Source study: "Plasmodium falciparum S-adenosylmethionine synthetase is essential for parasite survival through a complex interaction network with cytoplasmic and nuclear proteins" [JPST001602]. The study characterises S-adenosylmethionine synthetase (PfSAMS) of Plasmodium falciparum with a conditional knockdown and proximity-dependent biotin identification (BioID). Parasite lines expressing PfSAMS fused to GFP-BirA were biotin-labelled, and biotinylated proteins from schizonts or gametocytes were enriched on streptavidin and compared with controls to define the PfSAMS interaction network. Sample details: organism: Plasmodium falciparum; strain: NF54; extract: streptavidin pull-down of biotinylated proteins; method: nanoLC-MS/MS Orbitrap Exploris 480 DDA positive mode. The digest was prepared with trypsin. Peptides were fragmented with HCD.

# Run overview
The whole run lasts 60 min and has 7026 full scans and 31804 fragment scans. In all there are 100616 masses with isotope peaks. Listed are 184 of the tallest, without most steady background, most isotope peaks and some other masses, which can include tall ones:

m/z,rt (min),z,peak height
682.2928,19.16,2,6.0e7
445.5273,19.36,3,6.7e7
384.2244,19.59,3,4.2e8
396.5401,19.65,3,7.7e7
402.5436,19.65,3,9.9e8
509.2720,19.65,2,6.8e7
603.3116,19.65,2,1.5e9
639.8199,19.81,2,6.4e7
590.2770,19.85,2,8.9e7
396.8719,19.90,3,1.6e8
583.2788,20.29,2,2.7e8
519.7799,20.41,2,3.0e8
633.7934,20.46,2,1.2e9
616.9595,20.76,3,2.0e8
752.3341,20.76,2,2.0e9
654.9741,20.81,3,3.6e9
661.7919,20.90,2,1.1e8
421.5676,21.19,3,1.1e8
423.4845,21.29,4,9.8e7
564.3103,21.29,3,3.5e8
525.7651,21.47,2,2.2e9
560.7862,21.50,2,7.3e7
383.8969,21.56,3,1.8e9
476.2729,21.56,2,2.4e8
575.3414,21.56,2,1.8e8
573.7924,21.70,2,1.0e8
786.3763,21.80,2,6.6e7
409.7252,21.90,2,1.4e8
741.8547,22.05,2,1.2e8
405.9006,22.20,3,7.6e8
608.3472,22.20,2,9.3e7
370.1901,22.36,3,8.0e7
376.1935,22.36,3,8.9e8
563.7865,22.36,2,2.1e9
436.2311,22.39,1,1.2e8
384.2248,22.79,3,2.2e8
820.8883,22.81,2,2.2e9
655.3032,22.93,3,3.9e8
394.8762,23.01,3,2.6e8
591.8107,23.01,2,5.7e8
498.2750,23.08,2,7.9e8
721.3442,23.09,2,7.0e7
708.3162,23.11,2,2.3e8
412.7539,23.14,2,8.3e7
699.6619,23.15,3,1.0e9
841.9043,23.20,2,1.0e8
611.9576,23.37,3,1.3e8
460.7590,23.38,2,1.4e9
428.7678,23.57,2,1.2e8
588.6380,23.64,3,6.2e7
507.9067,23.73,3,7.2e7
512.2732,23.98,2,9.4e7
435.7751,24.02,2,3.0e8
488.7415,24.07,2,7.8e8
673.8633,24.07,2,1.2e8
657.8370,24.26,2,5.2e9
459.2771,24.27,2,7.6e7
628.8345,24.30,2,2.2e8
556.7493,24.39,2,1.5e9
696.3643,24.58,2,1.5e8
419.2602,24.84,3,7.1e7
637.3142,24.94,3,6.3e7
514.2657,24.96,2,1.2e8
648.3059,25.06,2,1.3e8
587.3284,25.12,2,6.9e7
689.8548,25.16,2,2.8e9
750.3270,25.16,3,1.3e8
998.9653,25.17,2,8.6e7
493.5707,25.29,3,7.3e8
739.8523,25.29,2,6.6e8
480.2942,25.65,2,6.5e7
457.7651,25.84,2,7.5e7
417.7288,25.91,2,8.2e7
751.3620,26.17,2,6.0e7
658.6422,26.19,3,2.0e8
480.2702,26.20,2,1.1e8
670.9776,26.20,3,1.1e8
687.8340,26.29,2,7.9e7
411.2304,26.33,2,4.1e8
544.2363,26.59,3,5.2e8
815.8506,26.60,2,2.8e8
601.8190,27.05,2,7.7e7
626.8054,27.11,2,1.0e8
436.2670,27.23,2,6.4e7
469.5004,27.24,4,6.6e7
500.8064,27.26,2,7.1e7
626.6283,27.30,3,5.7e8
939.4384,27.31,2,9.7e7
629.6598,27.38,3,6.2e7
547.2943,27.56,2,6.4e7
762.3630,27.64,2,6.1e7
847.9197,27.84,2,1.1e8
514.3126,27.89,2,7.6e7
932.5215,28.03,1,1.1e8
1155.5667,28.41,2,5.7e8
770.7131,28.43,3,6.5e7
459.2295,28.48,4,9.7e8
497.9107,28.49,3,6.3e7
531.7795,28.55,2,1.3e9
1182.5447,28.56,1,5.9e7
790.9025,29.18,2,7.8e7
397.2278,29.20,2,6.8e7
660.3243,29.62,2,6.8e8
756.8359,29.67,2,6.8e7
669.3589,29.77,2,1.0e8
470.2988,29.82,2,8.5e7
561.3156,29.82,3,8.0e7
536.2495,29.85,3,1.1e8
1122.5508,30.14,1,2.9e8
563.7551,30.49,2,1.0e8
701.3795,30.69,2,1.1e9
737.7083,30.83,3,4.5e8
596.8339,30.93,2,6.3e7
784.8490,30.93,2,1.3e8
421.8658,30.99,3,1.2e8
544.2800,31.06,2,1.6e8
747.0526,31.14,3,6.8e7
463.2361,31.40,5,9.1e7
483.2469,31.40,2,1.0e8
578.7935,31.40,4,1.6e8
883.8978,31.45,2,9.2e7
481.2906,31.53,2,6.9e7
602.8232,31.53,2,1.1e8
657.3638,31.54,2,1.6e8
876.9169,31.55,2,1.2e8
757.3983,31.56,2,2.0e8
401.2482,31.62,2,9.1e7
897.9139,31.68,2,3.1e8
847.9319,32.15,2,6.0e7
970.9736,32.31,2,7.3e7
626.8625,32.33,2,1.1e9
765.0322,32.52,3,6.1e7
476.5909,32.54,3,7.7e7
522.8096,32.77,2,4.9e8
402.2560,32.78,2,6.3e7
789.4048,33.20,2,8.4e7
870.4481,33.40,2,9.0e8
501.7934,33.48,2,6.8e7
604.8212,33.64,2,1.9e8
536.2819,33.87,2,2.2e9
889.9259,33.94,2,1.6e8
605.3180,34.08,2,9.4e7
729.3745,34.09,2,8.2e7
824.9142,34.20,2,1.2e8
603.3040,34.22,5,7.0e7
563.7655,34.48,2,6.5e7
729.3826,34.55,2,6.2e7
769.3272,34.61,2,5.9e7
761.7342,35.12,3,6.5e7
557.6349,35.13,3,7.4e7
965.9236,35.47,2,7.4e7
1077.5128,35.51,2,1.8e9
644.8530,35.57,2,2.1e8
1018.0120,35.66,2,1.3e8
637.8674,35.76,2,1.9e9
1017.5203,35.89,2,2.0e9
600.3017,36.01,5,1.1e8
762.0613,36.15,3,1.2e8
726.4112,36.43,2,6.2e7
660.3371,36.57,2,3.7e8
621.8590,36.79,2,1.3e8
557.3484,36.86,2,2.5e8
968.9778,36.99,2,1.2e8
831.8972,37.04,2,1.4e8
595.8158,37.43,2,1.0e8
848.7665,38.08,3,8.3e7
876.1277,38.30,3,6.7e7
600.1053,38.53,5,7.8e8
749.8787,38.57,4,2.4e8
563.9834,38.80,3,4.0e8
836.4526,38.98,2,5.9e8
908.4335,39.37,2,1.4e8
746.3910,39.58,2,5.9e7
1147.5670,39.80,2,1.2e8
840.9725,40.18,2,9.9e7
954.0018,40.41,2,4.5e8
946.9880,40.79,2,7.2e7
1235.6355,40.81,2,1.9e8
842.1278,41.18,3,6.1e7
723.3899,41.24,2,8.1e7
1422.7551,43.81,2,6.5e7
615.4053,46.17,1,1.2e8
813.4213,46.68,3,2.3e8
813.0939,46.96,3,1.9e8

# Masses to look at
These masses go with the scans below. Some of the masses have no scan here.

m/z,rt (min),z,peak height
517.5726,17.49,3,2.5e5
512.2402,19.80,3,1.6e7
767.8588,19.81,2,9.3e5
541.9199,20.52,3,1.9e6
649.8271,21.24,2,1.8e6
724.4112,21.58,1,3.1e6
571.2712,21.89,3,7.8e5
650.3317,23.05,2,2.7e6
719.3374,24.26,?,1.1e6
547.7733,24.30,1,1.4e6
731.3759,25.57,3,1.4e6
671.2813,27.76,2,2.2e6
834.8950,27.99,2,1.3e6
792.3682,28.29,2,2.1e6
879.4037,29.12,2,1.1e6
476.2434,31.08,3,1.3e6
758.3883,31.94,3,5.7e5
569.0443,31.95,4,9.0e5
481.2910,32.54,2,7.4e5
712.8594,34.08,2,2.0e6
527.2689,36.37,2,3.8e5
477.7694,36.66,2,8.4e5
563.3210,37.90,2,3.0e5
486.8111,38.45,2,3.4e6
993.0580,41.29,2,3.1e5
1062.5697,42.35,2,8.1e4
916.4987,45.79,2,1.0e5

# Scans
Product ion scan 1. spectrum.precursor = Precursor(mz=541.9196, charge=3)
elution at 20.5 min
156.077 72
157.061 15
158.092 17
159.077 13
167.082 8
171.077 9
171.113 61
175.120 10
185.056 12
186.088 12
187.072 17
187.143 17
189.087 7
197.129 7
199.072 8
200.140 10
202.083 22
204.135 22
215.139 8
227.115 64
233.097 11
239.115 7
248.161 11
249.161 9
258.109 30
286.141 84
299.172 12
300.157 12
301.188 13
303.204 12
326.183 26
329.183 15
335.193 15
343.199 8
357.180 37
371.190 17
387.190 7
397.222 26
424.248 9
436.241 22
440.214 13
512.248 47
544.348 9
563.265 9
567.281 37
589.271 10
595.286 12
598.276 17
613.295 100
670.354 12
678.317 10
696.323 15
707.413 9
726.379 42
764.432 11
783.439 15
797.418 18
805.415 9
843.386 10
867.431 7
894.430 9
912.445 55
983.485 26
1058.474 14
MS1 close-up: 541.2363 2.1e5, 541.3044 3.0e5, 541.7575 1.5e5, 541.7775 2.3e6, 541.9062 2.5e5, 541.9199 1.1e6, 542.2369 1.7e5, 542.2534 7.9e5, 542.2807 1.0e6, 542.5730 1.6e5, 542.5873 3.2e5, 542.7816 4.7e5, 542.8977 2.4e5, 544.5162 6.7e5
Matched peaks: 185.056 b2-NH3; 202.083 b2; 248.161 y2; 335.193 y3; 436.241 y4; 567.281 y5; 589.271 y10-H2O^2; 598.276 y10^2; 678.317 y6-H2O; 696.323 y6; 843.386 y7
Interpretation: SNNIHTNFEMTSTK
Certainty: probable, 90%

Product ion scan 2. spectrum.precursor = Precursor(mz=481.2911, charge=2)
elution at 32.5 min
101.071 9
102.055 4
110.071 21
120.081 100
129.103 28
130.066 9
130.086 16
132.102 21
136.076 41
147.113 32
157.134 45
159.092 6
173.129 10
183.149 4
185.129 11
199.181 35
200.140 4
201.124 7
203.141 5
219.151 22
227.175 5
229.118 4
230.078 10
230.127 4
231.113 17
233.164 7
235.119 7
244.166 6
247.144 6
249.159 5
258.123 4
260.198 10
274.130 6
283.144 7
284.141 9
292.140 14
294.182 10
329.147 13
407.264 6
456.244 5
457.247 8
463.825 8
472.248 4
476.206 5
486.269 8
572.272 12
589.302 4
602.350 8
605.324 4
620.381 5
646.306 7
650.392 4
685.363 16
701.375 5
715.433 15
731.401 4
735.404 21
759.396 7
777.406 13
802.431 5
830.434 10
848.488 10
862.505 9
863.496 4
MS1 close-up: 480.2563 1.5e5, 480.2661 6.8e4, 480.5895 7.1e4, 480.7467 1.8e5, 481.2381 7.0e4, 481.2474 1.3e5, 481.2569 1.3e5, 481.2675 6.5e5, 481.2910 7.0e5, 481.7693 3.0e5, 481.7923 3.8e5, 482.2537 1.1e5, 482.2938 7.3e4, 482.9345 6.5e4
Matched peaks: 120.081 F immonium; 129.103 y1-H2O; 130.086 y1-NH3; 147.113 y1; 199.181 a2; 227.175 b2; 260.198 y2; 329.147 internal DNV; 407.264 y3; 456.244 b4; 620.381 y5; 685.363 b6-NH3; 735.404 y6; 848.488 y7
Interpretation: LLDNVFIK
Certainty: confident, 99%

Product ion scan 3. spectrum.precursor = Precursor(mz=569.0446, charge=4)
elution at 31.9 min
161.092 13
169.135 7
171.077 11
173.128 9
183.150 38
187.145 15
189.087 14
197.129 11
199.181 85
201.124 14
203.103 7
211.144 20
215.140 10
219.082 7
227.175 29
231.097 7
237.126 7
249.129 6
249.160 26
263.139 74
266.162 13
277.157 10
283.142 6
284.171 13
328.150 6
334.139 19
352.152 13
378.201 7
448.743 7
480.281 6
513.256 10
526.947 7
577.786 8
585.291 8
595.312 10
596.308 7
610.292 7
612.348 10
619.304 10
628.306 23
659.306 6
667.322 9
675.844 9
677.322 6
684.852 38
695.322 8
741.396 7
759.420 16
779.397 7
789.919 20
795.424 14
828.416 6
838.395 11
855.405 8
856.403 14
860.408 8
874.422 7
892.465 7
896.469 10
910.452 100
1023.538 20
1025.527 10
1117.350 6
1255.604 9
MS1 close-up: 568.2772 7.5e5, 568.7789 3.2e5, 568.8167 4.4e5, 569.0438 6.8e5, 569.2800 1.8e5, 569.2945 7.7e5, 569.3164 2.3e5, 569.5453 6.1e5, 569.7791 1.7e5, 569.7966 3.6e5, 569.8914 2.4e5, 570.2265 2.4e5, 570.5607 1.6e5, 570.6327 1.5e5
Matched peaks: 161.092 a2; 171.077 b2-H2O; 189.087 b2; 266.162 y2-H2O; 284.171 y2; 328.150 internal TEP; 334.139 b3-H2O; 352.152 b3; 378.201 internal TYL; 448.743 y7^2; 513.256 y8^2; 526.947 y13^3; 577.786 y9^2; 595.312 y5-NH3; 612.348 y5; 619.304 y10-H2O^2; 628.306 y10^2; 675.844 y11-H2O^2; 677.322 b6-H2O; 684.852 y11^2; 695.322 b6; 741.396 y12^2; 759.420 y6; 789.919 y13^2; 896.469 y7; 1025.527 y8; 1255.604 y10
Interpretation: STYLTEPILTEEHFNLTHK
Certainty: confident, 99%

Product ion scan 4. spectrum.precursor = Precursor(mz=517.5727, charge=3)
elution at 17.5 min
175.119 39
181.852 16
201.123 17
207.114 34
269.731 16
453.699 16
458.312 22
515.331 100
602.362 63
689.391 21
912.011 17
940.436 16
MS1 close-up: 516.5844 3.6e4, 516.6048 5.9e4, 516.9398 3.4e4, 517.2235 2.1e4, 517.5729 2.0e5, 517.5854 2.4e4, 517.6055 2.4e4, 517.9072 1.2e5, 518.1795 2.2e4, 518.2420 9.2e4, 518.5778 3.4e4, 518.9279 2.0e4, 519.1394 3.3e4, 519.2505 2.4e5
Matched peaks: 175.119 y1; 207.114 a2; 458.312 y4; 515.331 y5; 602.362 y6; 689.391 y7
Interpretation: YAM[Oxidation]HNDNSSGGLIR
Certainty: probable, 90%

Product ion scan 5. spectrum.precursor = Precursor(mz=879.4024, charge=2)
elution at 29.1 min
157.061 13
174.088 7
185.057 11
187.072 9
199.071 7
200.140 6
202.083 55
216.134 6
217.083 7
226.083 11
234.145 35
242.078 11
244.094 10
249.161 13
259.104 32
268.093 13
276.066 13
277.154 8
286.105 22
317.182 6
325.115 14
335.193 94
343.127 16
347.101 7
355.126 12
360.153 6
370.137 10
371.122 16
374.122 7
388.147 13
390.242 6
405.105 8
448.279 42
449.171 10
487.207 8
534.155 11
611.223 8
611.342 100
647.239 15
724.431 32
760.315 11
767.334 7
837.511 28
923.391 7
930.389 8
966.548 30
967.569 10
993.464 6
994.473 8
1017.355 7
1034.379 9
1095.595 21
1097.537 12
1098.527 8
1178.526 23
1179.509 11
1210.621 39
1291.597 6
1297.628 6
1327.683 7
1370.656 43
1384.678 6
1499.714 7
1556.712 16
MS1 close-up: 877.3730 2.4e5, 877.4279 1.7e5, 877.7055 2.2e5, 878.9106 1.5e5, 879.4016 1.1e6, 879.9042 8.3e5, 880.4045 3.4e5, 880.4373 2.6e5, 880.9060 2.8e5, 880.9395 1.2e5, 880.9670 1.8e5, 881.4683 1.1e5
Matched peaks: 174.088 a2; 185.057 b2-NH3; 187.072 internal GE; 202.083 b2; 216.134 y2-H2O; 234.145 y2; 242.078 b3-NH3; 249.161 internal IY-CO; 259.104 b3; 276.066 internal C[Carbamidomethyl]D; 277.154 internal IY; 317.182 y3-H2O; 335.193 y3; 347.101 internal GEC[Carbamidomethyl]; 360.153 a4; 370.137 b4-H2O; 371.122 b4-NH3; 374.122 internal DEE; 388.147 b4; 390.242 internal LIY; 448.279 y4; 487.207 internal DEEL; 534.155 internal EC[Carbamidomethyl]DE; 611.342 y5; 724.431 y6; 837.511 y7; 966.548 y8; 1017.355 b9-NH3; 1034.379 b9; 1095.595 y9; 1210.621 y10; 1370.656 y11; 1556.712 y13
Interpretation: SNGEC[Carbamidomethyl]DEELIYITSK
Certainty: confident, 99%

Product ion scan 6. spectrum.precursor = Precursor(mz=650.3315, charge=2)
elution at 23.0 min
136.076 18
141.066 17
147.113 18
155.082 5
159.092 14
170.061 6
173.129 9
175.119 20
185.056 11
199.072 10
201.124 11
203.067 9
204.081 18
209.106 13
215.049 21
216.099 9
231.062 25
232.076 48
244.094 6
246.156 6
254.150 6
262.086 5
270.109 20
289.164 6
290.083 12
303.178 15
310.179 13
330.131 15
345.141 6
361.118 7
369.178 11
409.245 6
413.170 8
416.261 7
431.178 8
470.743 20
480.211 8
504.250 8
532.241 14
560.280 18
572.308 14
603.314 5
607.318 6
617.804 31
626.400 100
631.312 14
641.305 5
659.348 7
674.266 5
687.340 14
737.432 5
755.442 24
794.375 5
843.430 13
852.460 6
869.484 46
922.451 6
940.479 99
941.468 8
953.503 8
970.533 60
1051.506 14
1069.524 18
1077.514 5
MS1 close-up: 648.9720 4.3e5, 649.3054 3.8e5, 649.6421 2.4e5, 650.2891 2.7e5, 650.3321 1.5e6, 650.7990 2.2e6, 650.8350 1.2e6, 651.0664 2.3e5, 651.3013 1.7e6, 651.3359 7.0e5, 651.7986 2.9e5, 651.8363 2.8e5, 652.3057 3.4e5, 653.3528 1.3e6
Matched peaks: 175.119 y1; 203.067 a2; 231.062 b2; 303.178 y2; 330.131 b3; 345.141 internal TNE; 413.170 b4-H2O; 416.261 y3; 431.178 b4; 626.400 y5; 674.266 b6; 737.432 y6-H2O; 755.442 y6; 852.460 y7-NH3; 869.484 y7; 953.503 y8-NH3; 970.533 y8
Interpretation: DDVTNEPLIQR
Certainty: confident, 99%

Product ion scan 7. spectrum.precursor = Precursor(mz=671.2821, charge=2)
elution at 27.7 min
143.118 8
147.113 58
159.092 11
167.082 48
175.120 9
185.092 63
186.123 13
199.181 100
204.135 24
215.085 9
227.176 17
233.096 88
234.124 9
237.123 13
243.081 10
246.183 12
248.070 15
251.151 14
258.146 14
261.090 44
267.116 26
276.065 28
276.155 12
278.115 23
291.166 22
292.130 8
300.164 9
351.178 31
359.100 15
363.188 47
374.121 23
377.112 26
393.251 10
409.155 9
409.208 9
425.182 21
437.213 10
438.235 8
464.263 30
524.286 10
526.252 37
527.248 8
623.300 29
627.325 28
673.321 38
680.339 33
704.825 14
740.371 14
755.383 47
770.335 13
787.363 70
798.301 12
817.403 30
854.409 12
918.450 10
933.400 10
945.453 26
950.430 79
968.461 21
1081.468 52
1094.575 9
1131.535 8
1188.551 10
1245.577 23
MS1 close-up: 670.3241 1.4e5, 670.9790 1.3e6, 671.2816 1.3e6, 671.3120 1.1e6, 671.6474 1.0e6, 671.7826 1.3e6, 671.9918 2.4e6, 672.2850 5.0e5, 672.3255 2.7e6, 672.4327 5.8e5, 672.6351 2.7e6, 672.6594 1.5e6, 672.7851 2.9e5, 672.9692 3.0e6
Matched peaks: 147.113 y1; 233.096 a2; 243.081 b2-H2O; 258.146 y2-H2O; 261.090 b2; 276.155 y2; 363.188 y3; 374.121 b3-H2O; 409.155 internal MYN; 425.182 internal YNF; 526.252 y4; 673.321 y5; 770.335 y6-NH3; 787.363 y6; 798.301 b6-H2O; 933.400 y7-NH3; 950.430 y7; 1081.468 y8
Interpretation: EMMYNFYSEK
Certainty: confident, 99%
Probably mixed in: IIC[Carbamidomethyl]DTYGGWGAHGGGAFSGK (3+, m/z 670.98): 204.135 y2; 227.176 b2; 291.166 y3; 438.235 y4; 680.339 y8; 945.453 y11; 1131.535 y12; 1188.551 y13; 1245.577 y14

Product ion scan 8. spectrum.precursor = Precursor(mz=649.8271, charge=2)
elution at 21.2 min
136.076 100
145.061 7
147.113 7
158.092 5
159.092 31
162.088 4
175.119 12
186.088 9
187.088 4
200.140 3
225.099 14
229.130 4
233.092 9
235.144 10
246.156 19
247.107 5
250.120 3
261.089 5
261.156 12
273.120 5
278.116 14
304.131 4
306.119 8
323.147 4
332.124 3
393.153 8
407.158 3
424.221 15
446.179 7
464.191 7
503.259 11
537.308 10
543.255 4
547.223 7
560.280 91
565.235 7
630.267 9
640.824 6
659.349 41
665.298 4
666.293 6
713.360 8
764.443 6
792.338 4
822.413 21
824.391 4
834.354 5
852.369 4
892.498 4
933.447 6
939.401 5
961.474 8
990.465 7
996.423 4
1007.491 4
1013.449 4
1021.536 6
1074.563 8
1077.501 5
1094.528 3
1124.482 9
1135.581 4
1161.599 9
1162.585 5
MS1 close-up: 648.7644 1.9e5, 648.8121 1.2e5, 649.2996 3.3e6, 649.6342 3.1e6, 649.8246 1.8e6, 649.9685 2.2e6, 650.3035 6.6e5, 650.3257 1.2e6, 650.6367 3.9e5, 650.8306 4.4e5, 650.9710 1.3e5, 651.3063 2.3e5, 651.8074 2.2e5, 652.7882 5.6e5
Matched peaks: 136.076 Y immonium; 147.113 y1; 250.120 a2; 261.089 b2-NH3; 261.156 y2; 278.116 b2; 407.158 b3; 424.221 y3; 537.308 y4; 640.824 p-H2O^2; 764.443 y6; 892.498 y7; 1021.536 y8; 1135.581 y9
Interpretation: YNEQNIIYNK
Certainty: probable, 95%

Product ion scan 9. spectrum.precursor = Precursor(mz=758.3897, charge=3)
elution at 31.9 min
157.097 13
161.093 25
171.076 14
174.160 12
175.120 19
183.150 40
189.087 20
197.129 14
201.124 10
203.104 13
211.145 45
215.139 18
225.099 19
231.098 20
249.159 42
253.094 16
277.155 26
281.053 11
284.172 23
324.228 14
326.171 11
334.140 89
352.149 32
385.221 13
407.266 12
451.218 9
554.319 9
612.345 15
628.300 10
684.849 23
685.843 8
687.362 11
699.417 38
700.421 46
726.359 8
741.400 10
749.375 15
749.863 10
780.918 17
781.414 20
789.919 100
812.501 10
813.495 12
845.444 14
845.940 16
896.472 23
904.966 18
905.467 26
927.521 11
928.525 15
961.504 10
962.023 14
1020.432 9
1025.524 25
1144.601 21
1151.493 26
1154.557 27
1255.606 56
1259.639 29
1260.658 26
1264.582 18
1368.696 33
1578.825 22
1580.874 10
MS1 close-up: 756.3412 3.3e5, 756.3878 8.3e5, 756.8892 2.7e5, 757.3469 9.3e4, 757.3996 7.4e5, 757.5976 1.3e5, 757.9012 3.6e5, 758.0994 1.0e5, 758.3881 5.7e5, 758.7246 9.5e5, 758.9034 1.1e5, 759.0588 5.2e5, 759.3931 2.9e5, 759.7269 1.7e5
Same neutral mass as scan 3, at another charge and at about the same time. The peaks in common include scan 3's y5, y7, y8, y10, y10^2, y11^2, y12^2 and y13^2.
Matched peaks: 161.093 a2; 171.076 b2-H2O; 183.150 internal PI-CO; 189.087 b2; 197.129 internal LT-H2O; 203.104 internal TE-CO; 211.145 internal PI; 215.139 internal LT; 231.098 internal TE; 249.159 internal YL-CO; 277.155 internal YL; 284.172 y2; 324.228 internal PIL; 334.140 b3-H2O; 352.149 b3; 385.221 y3; 554.319 internal PILTE; 612.345 y5; 628.300 y10^2; 684.849 y11^2; 741.400 y12^2; 780.918 y13-H2O^2; 781.414 y13-NH3^2; 789.919 y13^2; 845.444 y14-H2O^2; 845.940 y14-NH3^2; 896.472 y7; 904.966 y15^2; 905.467 b8; 961.504 y16^2; 1025.524 y8; 1154.557 y9; 1255.606 y10; 1368.696 y11; 1578.825 y13
Interpretation: STYLTEPILTEEHFNLTHK
Certainty: confident, 99%

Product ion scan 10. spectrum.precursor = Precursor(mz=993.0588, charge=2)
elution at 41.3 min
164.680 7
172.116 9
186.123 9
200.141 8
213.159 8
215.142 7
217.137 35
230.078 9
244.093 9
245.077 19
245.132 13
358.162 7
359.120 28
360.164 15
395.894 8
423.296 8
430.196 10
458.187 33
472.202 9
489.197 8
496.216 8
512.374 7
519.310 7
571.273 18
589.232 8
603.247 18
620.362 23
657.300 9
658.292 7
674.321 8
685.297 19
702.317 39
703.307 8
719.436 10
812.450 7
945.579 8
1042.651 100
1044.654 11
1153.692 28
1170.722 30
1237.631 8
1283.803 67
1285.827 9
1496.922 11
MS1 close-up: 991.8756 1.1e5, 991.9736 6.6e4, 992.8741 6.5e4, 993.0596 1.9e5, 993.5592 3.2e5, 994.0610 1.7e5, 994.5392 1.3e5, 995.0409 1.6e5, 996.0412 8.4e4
Matched peaks: 213.159 internal VI; 217.137 a2; 244.093 internal EN; 245.077 internal DE; 245.132 b2; 358.162 internal IDE; 359.120 internal DEN; 360.164 b3; 423.296 internal PLLV; 458.187 internal DENV; 489.197 b4; 519.310 y5; 603.247 b5; 620.362 y6; 674.321 a6; 685.297 b6-NH3; 702.317 b6; 719.436 y7; 945.579 y9; 1042.651 y10; 1153.692 y11-NH3; 1170.722 y11; 1283.803 y12; 1496.922 y14
Interpretation: MIDENVIQPLLVTSTAIK
Certainty: confident, 99%

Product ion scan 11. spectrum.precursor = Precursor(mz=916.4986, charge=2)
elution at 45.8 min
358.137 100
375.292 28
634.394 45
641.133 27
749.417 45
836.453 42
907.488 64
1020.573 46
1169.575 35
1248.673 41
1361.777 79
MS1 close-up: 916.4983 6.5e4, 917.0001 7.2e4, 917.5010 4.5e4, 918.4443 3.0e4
Matched peaks: 358.137 b3; 634.394 y5; 749.417 y6; 836.453 y7; 907.488 y8; 1020.573 y9; 1248.673 y11; 1361.777 y12
Interpretation: DNQILDLIASN[Deamidated]NFILK
Certainty: probable, 90%
Not ruled out: DNQILDLIASNN[Deamidated]FILK (unlikely, 5%)
The peaks do not settle the modification site.

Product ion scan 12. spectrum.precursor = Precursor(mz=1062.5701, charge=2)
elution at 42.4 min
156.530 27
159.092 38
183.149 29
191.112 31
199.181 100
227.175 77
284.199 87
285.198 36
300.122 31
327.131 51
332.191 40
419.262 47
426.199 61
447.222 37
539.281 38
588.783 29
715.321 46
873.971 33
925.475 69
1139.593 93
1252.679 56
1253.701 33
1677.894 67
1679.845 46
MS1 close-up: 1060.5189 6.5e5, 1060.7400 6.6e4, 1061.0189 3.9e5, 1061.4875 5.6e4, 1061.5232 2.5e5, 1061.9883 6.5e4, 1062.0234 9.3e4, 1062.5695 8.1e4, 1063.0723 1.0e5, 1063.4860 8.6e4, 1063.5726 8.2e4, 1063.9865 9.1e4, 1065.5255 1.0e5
Matched peaks: 199.181 a2; 227.175 b2; 284.199 b3; 327.131 internal PND; 332.191 y3; 426.199 internal PNDV; 447.222 y4; 539.281 internal PNDVI; 925.475 y8; 1139.593 y10; 1252.679 y11; 1677.894 b15
Interpretation: LIGYPNDVITILTTYN[Deamidated]GQK
Certainty: probable, 90%

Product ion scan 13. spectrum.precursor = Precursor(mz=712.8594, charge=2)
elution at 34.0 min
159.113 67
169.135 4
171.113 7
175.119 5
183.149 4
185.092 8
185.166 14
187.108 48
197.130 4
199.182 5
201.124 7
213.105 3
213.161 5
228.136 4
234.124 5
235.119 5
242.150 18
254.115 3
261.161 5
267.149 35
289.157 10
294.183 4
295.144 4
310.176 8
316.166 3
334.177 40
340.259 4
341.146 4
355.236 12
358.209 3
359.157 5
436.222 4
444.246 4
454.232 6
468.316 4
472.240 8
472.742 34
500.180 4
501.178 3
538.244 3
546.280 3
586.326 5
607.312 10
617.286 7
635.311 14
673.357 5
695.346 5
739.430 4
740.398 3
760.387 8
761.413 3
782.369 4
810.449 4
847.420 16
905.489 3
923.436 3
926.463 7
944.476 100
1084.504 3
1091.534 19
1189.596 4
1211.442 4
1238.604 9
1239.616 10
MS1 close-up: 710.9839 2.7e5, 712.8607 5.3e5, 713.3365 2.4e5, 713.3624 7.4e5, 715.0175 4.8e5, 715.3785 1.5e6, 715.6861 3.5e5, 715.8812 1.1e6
Matched peaks: 159.113 a2; 185.092 internal PS; 187.108 b2; 201.124 internal SL; 267.149 internal FF-CO; 295.144 internal FF; 310.176 y2; 316.166 b3-H2O; 334.177 b3; 359.157 internal PSSS; 472.240 internal PSSSL; 472.742 y8^2; 546.280 y9^2; 586.326 y4; 673.357 y5; 760.387 y6; 847.420 y7; 926.463 y8-H2O; 944.476 y8; 1091.534 y9; 1238.604 y10; 1239.616 y10 13C
Interpretation: SVFFPSSSLYYK
Certainty: confident, 99%

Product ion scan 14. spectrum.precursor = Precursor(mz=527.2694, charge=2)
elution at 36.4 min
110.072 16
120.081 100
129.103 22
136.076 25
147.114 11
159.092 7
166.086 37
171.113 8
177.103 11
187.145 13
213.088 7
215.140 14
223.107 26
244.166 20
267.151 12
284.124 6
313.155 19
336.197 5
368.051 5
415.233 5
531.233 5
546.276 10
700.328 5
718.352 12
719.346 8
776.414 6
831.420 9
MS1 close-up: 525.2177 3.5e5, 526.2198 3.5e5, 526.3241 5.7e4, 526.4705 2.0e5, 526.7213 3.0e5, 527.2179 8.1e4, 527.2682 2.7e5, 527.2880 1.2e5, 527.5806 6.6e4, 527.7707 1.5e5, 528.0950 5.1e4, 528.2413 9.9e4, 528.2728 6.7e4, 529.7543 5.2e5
Matched peaks: 120.081 F immonium; 166.086 y1; 171.113 internal LG; 223.107 y2; 336.197 y3; 700.328 b6-H2O; 718.352 b6; 831.420 b7
Interpretation: KEEMSILGF
Certainty: possible, 60%

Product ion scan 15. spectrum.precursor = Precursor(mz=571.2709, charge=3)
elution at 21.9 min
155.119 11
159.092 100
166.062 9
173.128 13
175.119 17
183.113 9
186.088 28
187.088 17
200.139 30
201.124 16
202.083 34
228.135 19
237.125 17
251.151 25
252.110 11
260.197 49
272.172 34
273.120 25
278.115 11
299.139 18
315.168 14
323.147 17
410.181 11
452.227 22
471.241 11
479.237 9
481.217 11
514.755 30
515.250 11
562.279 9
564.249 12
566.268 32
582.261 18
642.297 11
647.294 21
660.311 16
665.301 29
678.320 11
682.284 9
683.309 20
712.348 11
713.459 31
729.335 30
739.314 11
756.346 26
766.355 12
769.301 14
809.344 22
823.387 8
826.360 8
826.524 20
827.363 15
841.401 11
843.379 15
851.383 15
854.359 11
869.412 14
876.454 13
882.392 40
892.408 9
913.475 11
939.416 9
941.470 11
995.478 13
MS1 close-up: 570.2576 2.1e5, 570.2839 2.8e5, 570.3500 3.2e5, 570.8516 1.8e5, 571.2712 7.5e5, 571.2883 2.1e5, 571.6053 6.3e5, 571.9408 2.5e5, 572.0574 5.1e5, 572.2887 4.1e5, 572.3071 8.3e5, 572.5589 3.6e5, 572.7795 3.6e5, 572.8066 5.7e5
Matched peaks: 175.119 y1; 200.139 a2; 228.135 b2; 452.227 y3; 479.237 b4; 566.268 y4; 642.297 b5; 729.335 y5; 739.314 b6-NH3; 756.346 b6; 826.360 y6-NH3; 843.379 y6
Interpretation: NLNHYNLNYNYNR
Certainty: confident, 99%

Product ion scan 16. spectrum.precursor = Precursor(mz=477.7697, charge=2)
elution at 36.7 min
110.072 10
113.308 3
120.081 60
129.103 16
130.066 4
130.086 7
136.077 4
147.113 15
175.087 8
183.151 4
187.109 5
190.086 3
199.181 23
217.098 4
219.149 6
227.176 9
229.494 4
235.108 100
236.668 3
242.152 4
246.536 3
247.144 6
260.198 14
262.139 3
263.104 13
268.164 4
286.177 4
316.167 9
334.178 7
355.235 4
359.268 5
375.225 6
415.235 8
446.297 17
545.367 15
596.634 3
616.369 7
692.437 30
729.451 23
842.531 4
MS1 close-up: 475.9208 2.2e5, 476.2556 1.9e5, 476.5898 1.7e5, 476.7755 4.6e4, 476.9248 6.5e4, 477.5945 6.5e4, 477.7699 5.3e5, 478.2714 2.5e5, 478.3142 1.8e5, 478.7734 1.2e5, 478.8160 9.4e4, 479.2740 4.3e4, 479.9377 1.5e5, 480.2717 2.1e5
Matched peaks: 120.081 F immonium; 129.103 y1-H2O; 130.086 y1-NH3; 147.113 y1; 187.109 internal VS; 219.149 internal FV-CO; 235.108 a2; 247.144 internal FV; 260.198 y2; 263.104 b2; 268.164 internal VSV-H2O; 286.177 internal VSV; 316.167 internal FVS-H2O; 334.178 internal FVS; 359.268 y3; 446.297 y4; 545.367 y5; 692.437 y6
Interpretation: DFFVSVLK
Certainty: confident, 99%

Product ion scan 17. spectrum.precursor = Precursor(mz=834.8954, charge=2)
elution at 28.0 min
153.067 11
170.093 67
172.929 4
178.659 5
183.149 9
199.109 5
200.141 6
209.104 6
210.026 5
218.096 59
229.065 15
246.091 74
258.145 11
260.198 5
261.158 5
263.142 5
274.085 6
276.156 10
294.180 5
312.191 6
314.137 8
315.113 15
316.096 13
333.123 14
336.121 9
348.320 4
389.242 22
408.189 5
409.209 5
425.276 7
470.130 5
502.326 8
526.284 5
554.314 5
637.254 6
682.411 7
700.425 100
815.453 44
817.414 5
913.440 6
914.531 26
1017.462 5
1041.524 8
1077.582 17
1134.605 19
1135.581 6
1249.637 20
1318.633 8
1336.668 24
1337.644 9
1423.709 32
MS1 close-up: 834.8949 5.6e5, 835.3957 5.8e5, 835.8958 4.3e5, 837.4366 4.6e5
Matched peaks: 199.109 internal PT; 218.096 a2; 229.065 b2-NH3; 246.091 b2; 258.145 y2-H2O; 263.142 internal YV; 276.156 y2; 294.180 internal PTI-H2O; 312.191 internal PTI; 314.137 internal DPT; 315.113 b3-H2O; 316.096 b3-NH3; 333.123 b3; 336.121 internal N[Deamidated]GY; 389.242 y3; 425.276 internal PTII; 502.326 y4; 682.411 y6-H2O; 700.425 y6; 815.453 y7; 914.531 y8; 1077.582 y9; 1134.605 y10; 1249.637 y11; 1336.668 y12; 1423.709 y13
Interpretation: NMSSN[Deamidated]GYVDPTIIEK
Certainty: confident, 99%

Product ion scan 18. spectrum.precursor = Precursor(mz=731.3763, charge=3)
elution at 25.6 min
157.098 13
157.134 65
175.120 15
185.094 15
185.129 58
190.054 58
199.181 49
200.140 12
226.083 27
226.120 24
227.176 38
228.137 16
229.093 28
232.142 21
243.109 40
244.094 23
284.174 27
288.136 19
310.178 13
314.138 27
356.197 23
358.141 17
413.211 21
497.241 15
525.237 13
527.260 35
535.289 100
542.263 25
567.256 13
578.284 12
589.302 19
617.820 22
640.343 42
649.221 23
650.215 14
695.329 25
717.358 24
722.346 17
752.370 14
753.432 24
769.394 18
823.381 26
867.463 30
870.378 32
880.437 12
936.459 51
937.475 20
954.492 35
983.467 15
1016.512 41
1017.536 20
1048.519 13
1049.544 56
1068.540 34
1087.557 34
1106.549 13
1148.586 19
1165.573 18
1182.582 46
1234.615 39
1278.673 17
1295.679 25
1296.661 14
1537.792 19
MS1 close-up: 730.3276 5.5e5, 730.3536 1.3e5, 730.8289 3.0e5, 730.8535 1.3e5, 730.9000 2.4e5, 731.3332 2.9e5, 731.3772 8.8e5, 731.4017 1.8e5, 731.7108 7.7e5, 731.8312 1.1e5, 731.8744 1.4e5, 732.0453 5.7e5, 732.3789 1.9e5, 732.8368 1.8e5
Matched peaks: 157.134 a2; 185.129 b2; 284.174 y2; 356.197 internal INQ; 413.211 y3; 525.237 b5-NH3; 527.260 y4; 542.263 b5; 640.343 y5; 752.370 b7-NH3; 753.432 y6; 769.394 b7; 867.463 y7; 937.475 y8-NH3; 954.492 y8; 1068.540 y9; 1106.549 b10-H2O; 1165.573 y10-NH3; 1182.582 y10; 1295.679 y11; 1537.792 y13
Interpretation: IAENNINQLNNSNLLNEHK
Certainty: confident, 99%

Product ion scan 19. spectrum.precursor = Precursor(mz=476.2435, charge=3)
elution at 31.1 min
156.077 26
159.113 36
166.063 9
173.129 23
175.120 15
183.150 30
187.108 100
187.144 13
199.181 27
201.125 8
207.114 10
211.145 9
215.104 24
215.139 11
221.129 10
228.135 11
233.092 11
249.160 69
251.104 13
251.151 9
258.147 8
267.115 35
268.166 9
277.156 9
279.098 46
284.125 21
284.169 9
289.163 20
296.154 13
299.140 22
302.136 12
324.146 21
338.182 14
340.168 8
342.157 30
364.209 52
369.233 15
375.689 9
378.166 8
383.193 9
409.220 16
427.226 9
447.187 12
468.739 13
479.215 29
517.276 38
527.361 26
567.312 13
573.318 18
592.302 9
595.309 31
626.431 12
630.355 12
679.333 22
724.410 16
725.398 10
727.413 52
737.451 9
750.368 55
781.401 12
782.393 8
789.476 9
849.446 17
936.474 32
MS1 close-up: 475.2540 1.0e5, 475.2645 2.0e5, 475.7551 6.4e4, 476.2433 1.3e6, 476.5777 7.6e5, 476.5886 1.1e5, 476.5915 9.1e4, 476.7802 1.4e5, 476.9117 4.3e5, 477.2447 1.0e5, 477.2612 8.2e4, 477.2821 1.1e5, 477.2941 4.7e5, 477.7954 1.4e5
Matched peaks: 156.077 y1; 249.160 a2; 258.147 internal SVA; 277.156 b2; 284.125 internal DVS-H2O; 302.136 internal DVS; 324.146 y2-H2O; 338.182 internal SIH; 340.168 y5^2; 342.157 y2; 375.689 y6^2; 378.166 internal YDV; 409.220 internal ASIH; 468.739 y8^2; 479.215 y3; 592.302 y4; 679.333 y5; 750.368 y6; 849.446 y7; 936.474 y8
Interpretation: IYDVSVASIHWH
Certainty: confident, 99%

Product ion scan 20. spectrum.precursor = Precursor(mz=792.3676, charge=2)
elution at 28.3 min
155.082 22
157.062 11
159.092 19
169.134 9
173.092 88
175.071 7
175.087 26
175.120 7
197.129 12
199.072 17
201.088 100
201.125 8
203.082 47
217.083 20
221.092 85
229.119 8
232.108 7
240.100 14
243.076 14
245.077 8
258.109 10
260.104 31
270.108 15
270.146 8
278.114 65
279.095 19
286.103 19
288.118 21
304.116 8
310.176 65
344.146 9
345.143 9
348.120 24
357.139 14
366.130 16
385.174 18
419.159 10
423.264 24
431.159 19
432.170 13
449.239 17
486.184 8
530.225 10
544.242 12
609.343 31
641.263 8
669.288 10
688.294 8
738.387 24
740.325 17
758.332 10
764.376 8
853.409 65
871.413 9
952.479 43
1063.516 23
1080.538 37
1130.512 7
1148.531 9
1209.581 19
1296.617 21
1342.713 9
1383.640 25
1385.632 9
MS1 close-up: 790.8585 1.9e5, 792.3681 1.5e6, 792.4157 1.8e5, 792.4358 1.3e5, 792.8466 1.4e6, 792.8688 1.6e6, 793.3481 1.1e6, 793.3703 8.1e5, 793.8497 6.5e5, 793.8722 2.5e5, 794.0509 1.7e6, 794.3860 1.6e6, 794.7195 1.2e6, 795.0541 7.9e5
Matched peaks: 157.062 internal SS-H2O; 159.092 W immonium; 173.092 a2; 175.071 internal SS; 199.072 internal ES-H2O; 201.088 b2; 217.083 internal ES; 240.100 internal EQ-H2O; 245.077 internal DE; 258.109 internal EQ; 270.108 b3-H2O; 286.103 internal ESS-H2O; 288.118 b3; 304.116 internal ESS; 310.176 y2; 344.146 internal VDE; 345.143 internal SEQ; 357.139 b4-H2O; 423.264 y3; 431.159 internal DEW; 486.184 b5-H2O; 530.225 internal VDEW; 544.242 internal DEWI; 609.343 y4; 738.387 y5; 853.409 y6; 952.479 y7; 1063.516 y8-NH3; 1080.538 y8; 1209.581 y9; 1296.617 y10; 1383.640 y11
Interpretation: AESSEQVDEWIYK
Certainty: confident, 99%

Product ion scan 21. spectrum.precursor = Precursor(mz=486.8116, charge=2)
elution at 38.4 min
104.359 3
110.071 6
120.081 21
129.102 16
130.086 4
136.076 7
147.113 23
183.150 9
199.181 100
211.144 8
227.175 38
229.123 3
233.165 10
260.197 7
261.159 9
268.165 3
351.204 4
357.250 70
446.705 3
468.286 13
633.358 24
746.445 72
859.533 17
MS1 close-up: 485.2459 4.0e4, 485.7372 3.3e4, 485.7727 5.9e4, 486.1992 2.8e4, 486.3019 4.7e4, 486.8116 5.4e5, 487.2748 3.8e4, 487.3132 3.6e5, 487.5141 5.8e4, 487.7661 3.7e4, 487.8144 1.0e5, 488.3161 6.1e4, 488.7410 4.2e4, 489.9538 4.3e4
Matched peaks: 120.081 F immonium; 129.102 y1-H2O; 130.086 y1-NH3; 147.113 y1; 183.150 internal PL-CO; 199.181 a2; 211.144 internal PL; 227.175 b2; 233.165 internal LF-CO; 260.197 y2; 261.159 internal LF; 357.250 y3; 468.286 y4-H2O; 633.358 y5; 746.445 y6; 859.533 y7
Interpretation: LLLFEPLK
Certainty: confident, 99%

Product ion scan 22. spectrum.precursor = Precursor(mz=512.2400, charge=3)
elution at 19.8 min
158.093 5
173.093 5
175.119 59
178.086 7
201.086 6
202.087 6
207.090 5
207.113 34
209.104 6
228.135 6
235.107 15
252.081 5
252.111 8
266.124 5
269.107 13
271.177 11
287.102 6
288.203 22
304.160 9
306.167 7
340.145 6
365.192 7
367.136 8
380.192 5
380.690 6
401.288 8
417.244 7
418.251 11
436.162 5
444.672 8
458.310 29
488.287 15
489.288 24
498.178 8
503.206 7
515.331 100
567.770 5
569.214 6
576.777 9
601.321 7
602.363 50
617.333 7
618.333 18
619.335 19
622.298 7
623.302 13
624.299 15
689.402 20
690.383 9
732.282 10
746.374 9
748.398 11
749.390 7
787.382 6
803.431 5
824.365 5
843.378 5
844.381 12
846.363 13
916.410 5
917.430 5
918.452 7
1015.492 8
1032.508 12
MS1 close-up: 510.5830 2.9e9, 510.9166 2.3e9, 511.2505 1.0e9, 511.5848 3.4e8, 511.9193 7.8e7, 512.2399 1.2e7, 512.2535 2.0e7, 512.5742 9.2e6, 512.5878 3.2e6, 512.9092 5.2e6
Against scan 4, this peptide measures about 16.00 Da lighter. Recurring here: scan 4's y1, y4, y5, y6 and y7.
Matched peaks: 158.093 y1-NH3; 175.119 y1; 207.113 a2; 228.135 internal GGL; 235.107 b2; 252.111 b4^2; 269.107 internal MH; 271.177 y2-NH3; 288.203 y2; 340.145 internal AMH; 367.136 internal HND; 401.288 y3; 458.310 y4; 498.178 internal MHND; 503.206 b4; 515.331 y5; 576.777 y11-NH3^2; 602.363 y6; 689.402 y7; 732.282 b6; 803.431 y8; 918.452 y9; 1015.492 y10-NH3; 1032.508 y10
Interpretation: YAMHNDNSSGGLIR
Certainty: confident, 99%

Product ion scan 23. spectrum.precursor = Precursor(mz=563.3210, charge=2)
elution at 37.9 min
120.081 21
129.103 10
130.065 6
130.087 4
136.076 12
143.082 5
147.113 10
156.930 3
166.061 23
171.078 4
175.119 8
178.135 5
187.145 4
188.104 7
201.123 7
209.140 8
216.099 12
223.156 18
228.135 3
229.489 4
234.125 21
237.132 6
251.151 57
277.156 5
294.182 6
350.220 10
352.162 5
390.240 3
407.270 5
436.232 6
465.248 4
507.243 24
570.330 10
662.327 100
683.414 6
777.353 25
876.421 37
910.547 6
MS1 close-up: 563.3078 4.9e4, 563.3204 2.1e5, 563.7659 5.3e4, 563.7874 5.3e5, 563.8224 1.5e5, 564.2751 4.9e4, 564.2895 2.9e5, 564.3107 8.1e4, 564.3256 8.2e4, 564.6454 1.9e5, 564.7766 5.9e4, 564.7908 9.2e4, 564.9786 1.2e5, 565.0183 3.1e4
Matched peaks: 120.081 F immonium; 129.103 y1-H2O; 130.087 y1-NH3; 136.076 Y immonium; 147.113 y1; 188.104 a2; 216.099 b2; 277.156 y2-NH3; 294.182 y2; 390.240 y3-NH3; 407.270 y3; 570.330 y4; 683.414 y5; 910.547 y7
Interpretation: NTNLLYLFK
Certainty: confident, 99%
Probably mixed in: LHVDPENFR (2+, m/z 563.79): 175.119 y1; 251.151 b2; 350.220 b3; 436.232 y3; 465.248 b4; 662.327 y5; 777.353 y6; 876.421 y7

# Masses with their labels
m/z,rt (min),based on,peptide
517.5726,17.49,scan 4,YAM[Oxidation]HNDNSSGGLIR
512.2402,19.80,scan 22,YAMHNDNSSGGLIR
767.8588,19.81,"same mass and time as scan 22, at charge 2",YAMHNDNSSGGLIR
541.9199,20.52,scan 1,SNNIHTNFEMTSTK
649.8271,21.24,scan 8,YNEQNIIYNK
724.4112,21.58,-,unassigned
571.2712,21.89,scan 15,NLNHYNLNYNYNR
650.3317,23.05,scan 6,DDVTNEPLIQR
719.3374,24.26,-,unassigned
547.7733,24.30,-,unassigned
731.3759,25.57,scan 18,IAENNINQLNNSNLLNEHK
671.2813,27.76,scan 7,EMMYNFYSEK
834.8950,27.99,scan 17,NMSSN[Deamidated]GYVDPTIIEK
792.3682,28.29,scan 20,AESSEQVDEWIYK
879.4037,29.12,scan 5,SNGEC[Carbamidomethyl]DEELIYITSK
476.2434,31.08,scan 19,IYDVSVASIHWH
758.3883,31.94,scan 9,STYLTEPILTEEHFNLTHK
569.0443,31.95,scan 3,STYLTEPILTEEHFNLTHK
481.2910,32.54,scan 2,LLDNVFIK
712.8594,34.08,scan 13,SVFFPSSSLYYK
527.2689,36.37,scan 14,KEEMSILGF (uncertain)
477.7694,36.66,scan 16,DFFVSVLK
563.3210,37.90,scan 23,NTNLLYLFK
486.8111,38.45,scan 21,LLLFEPLK
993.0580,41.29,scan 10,MIDENVIQPLLVTSTAIK
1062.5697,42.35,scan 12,LIGYPNDVITILTTYN[Deamidated]GQK
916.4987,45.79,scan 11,DNQILDLIASN[Deamidated]NFILK (site uncertain)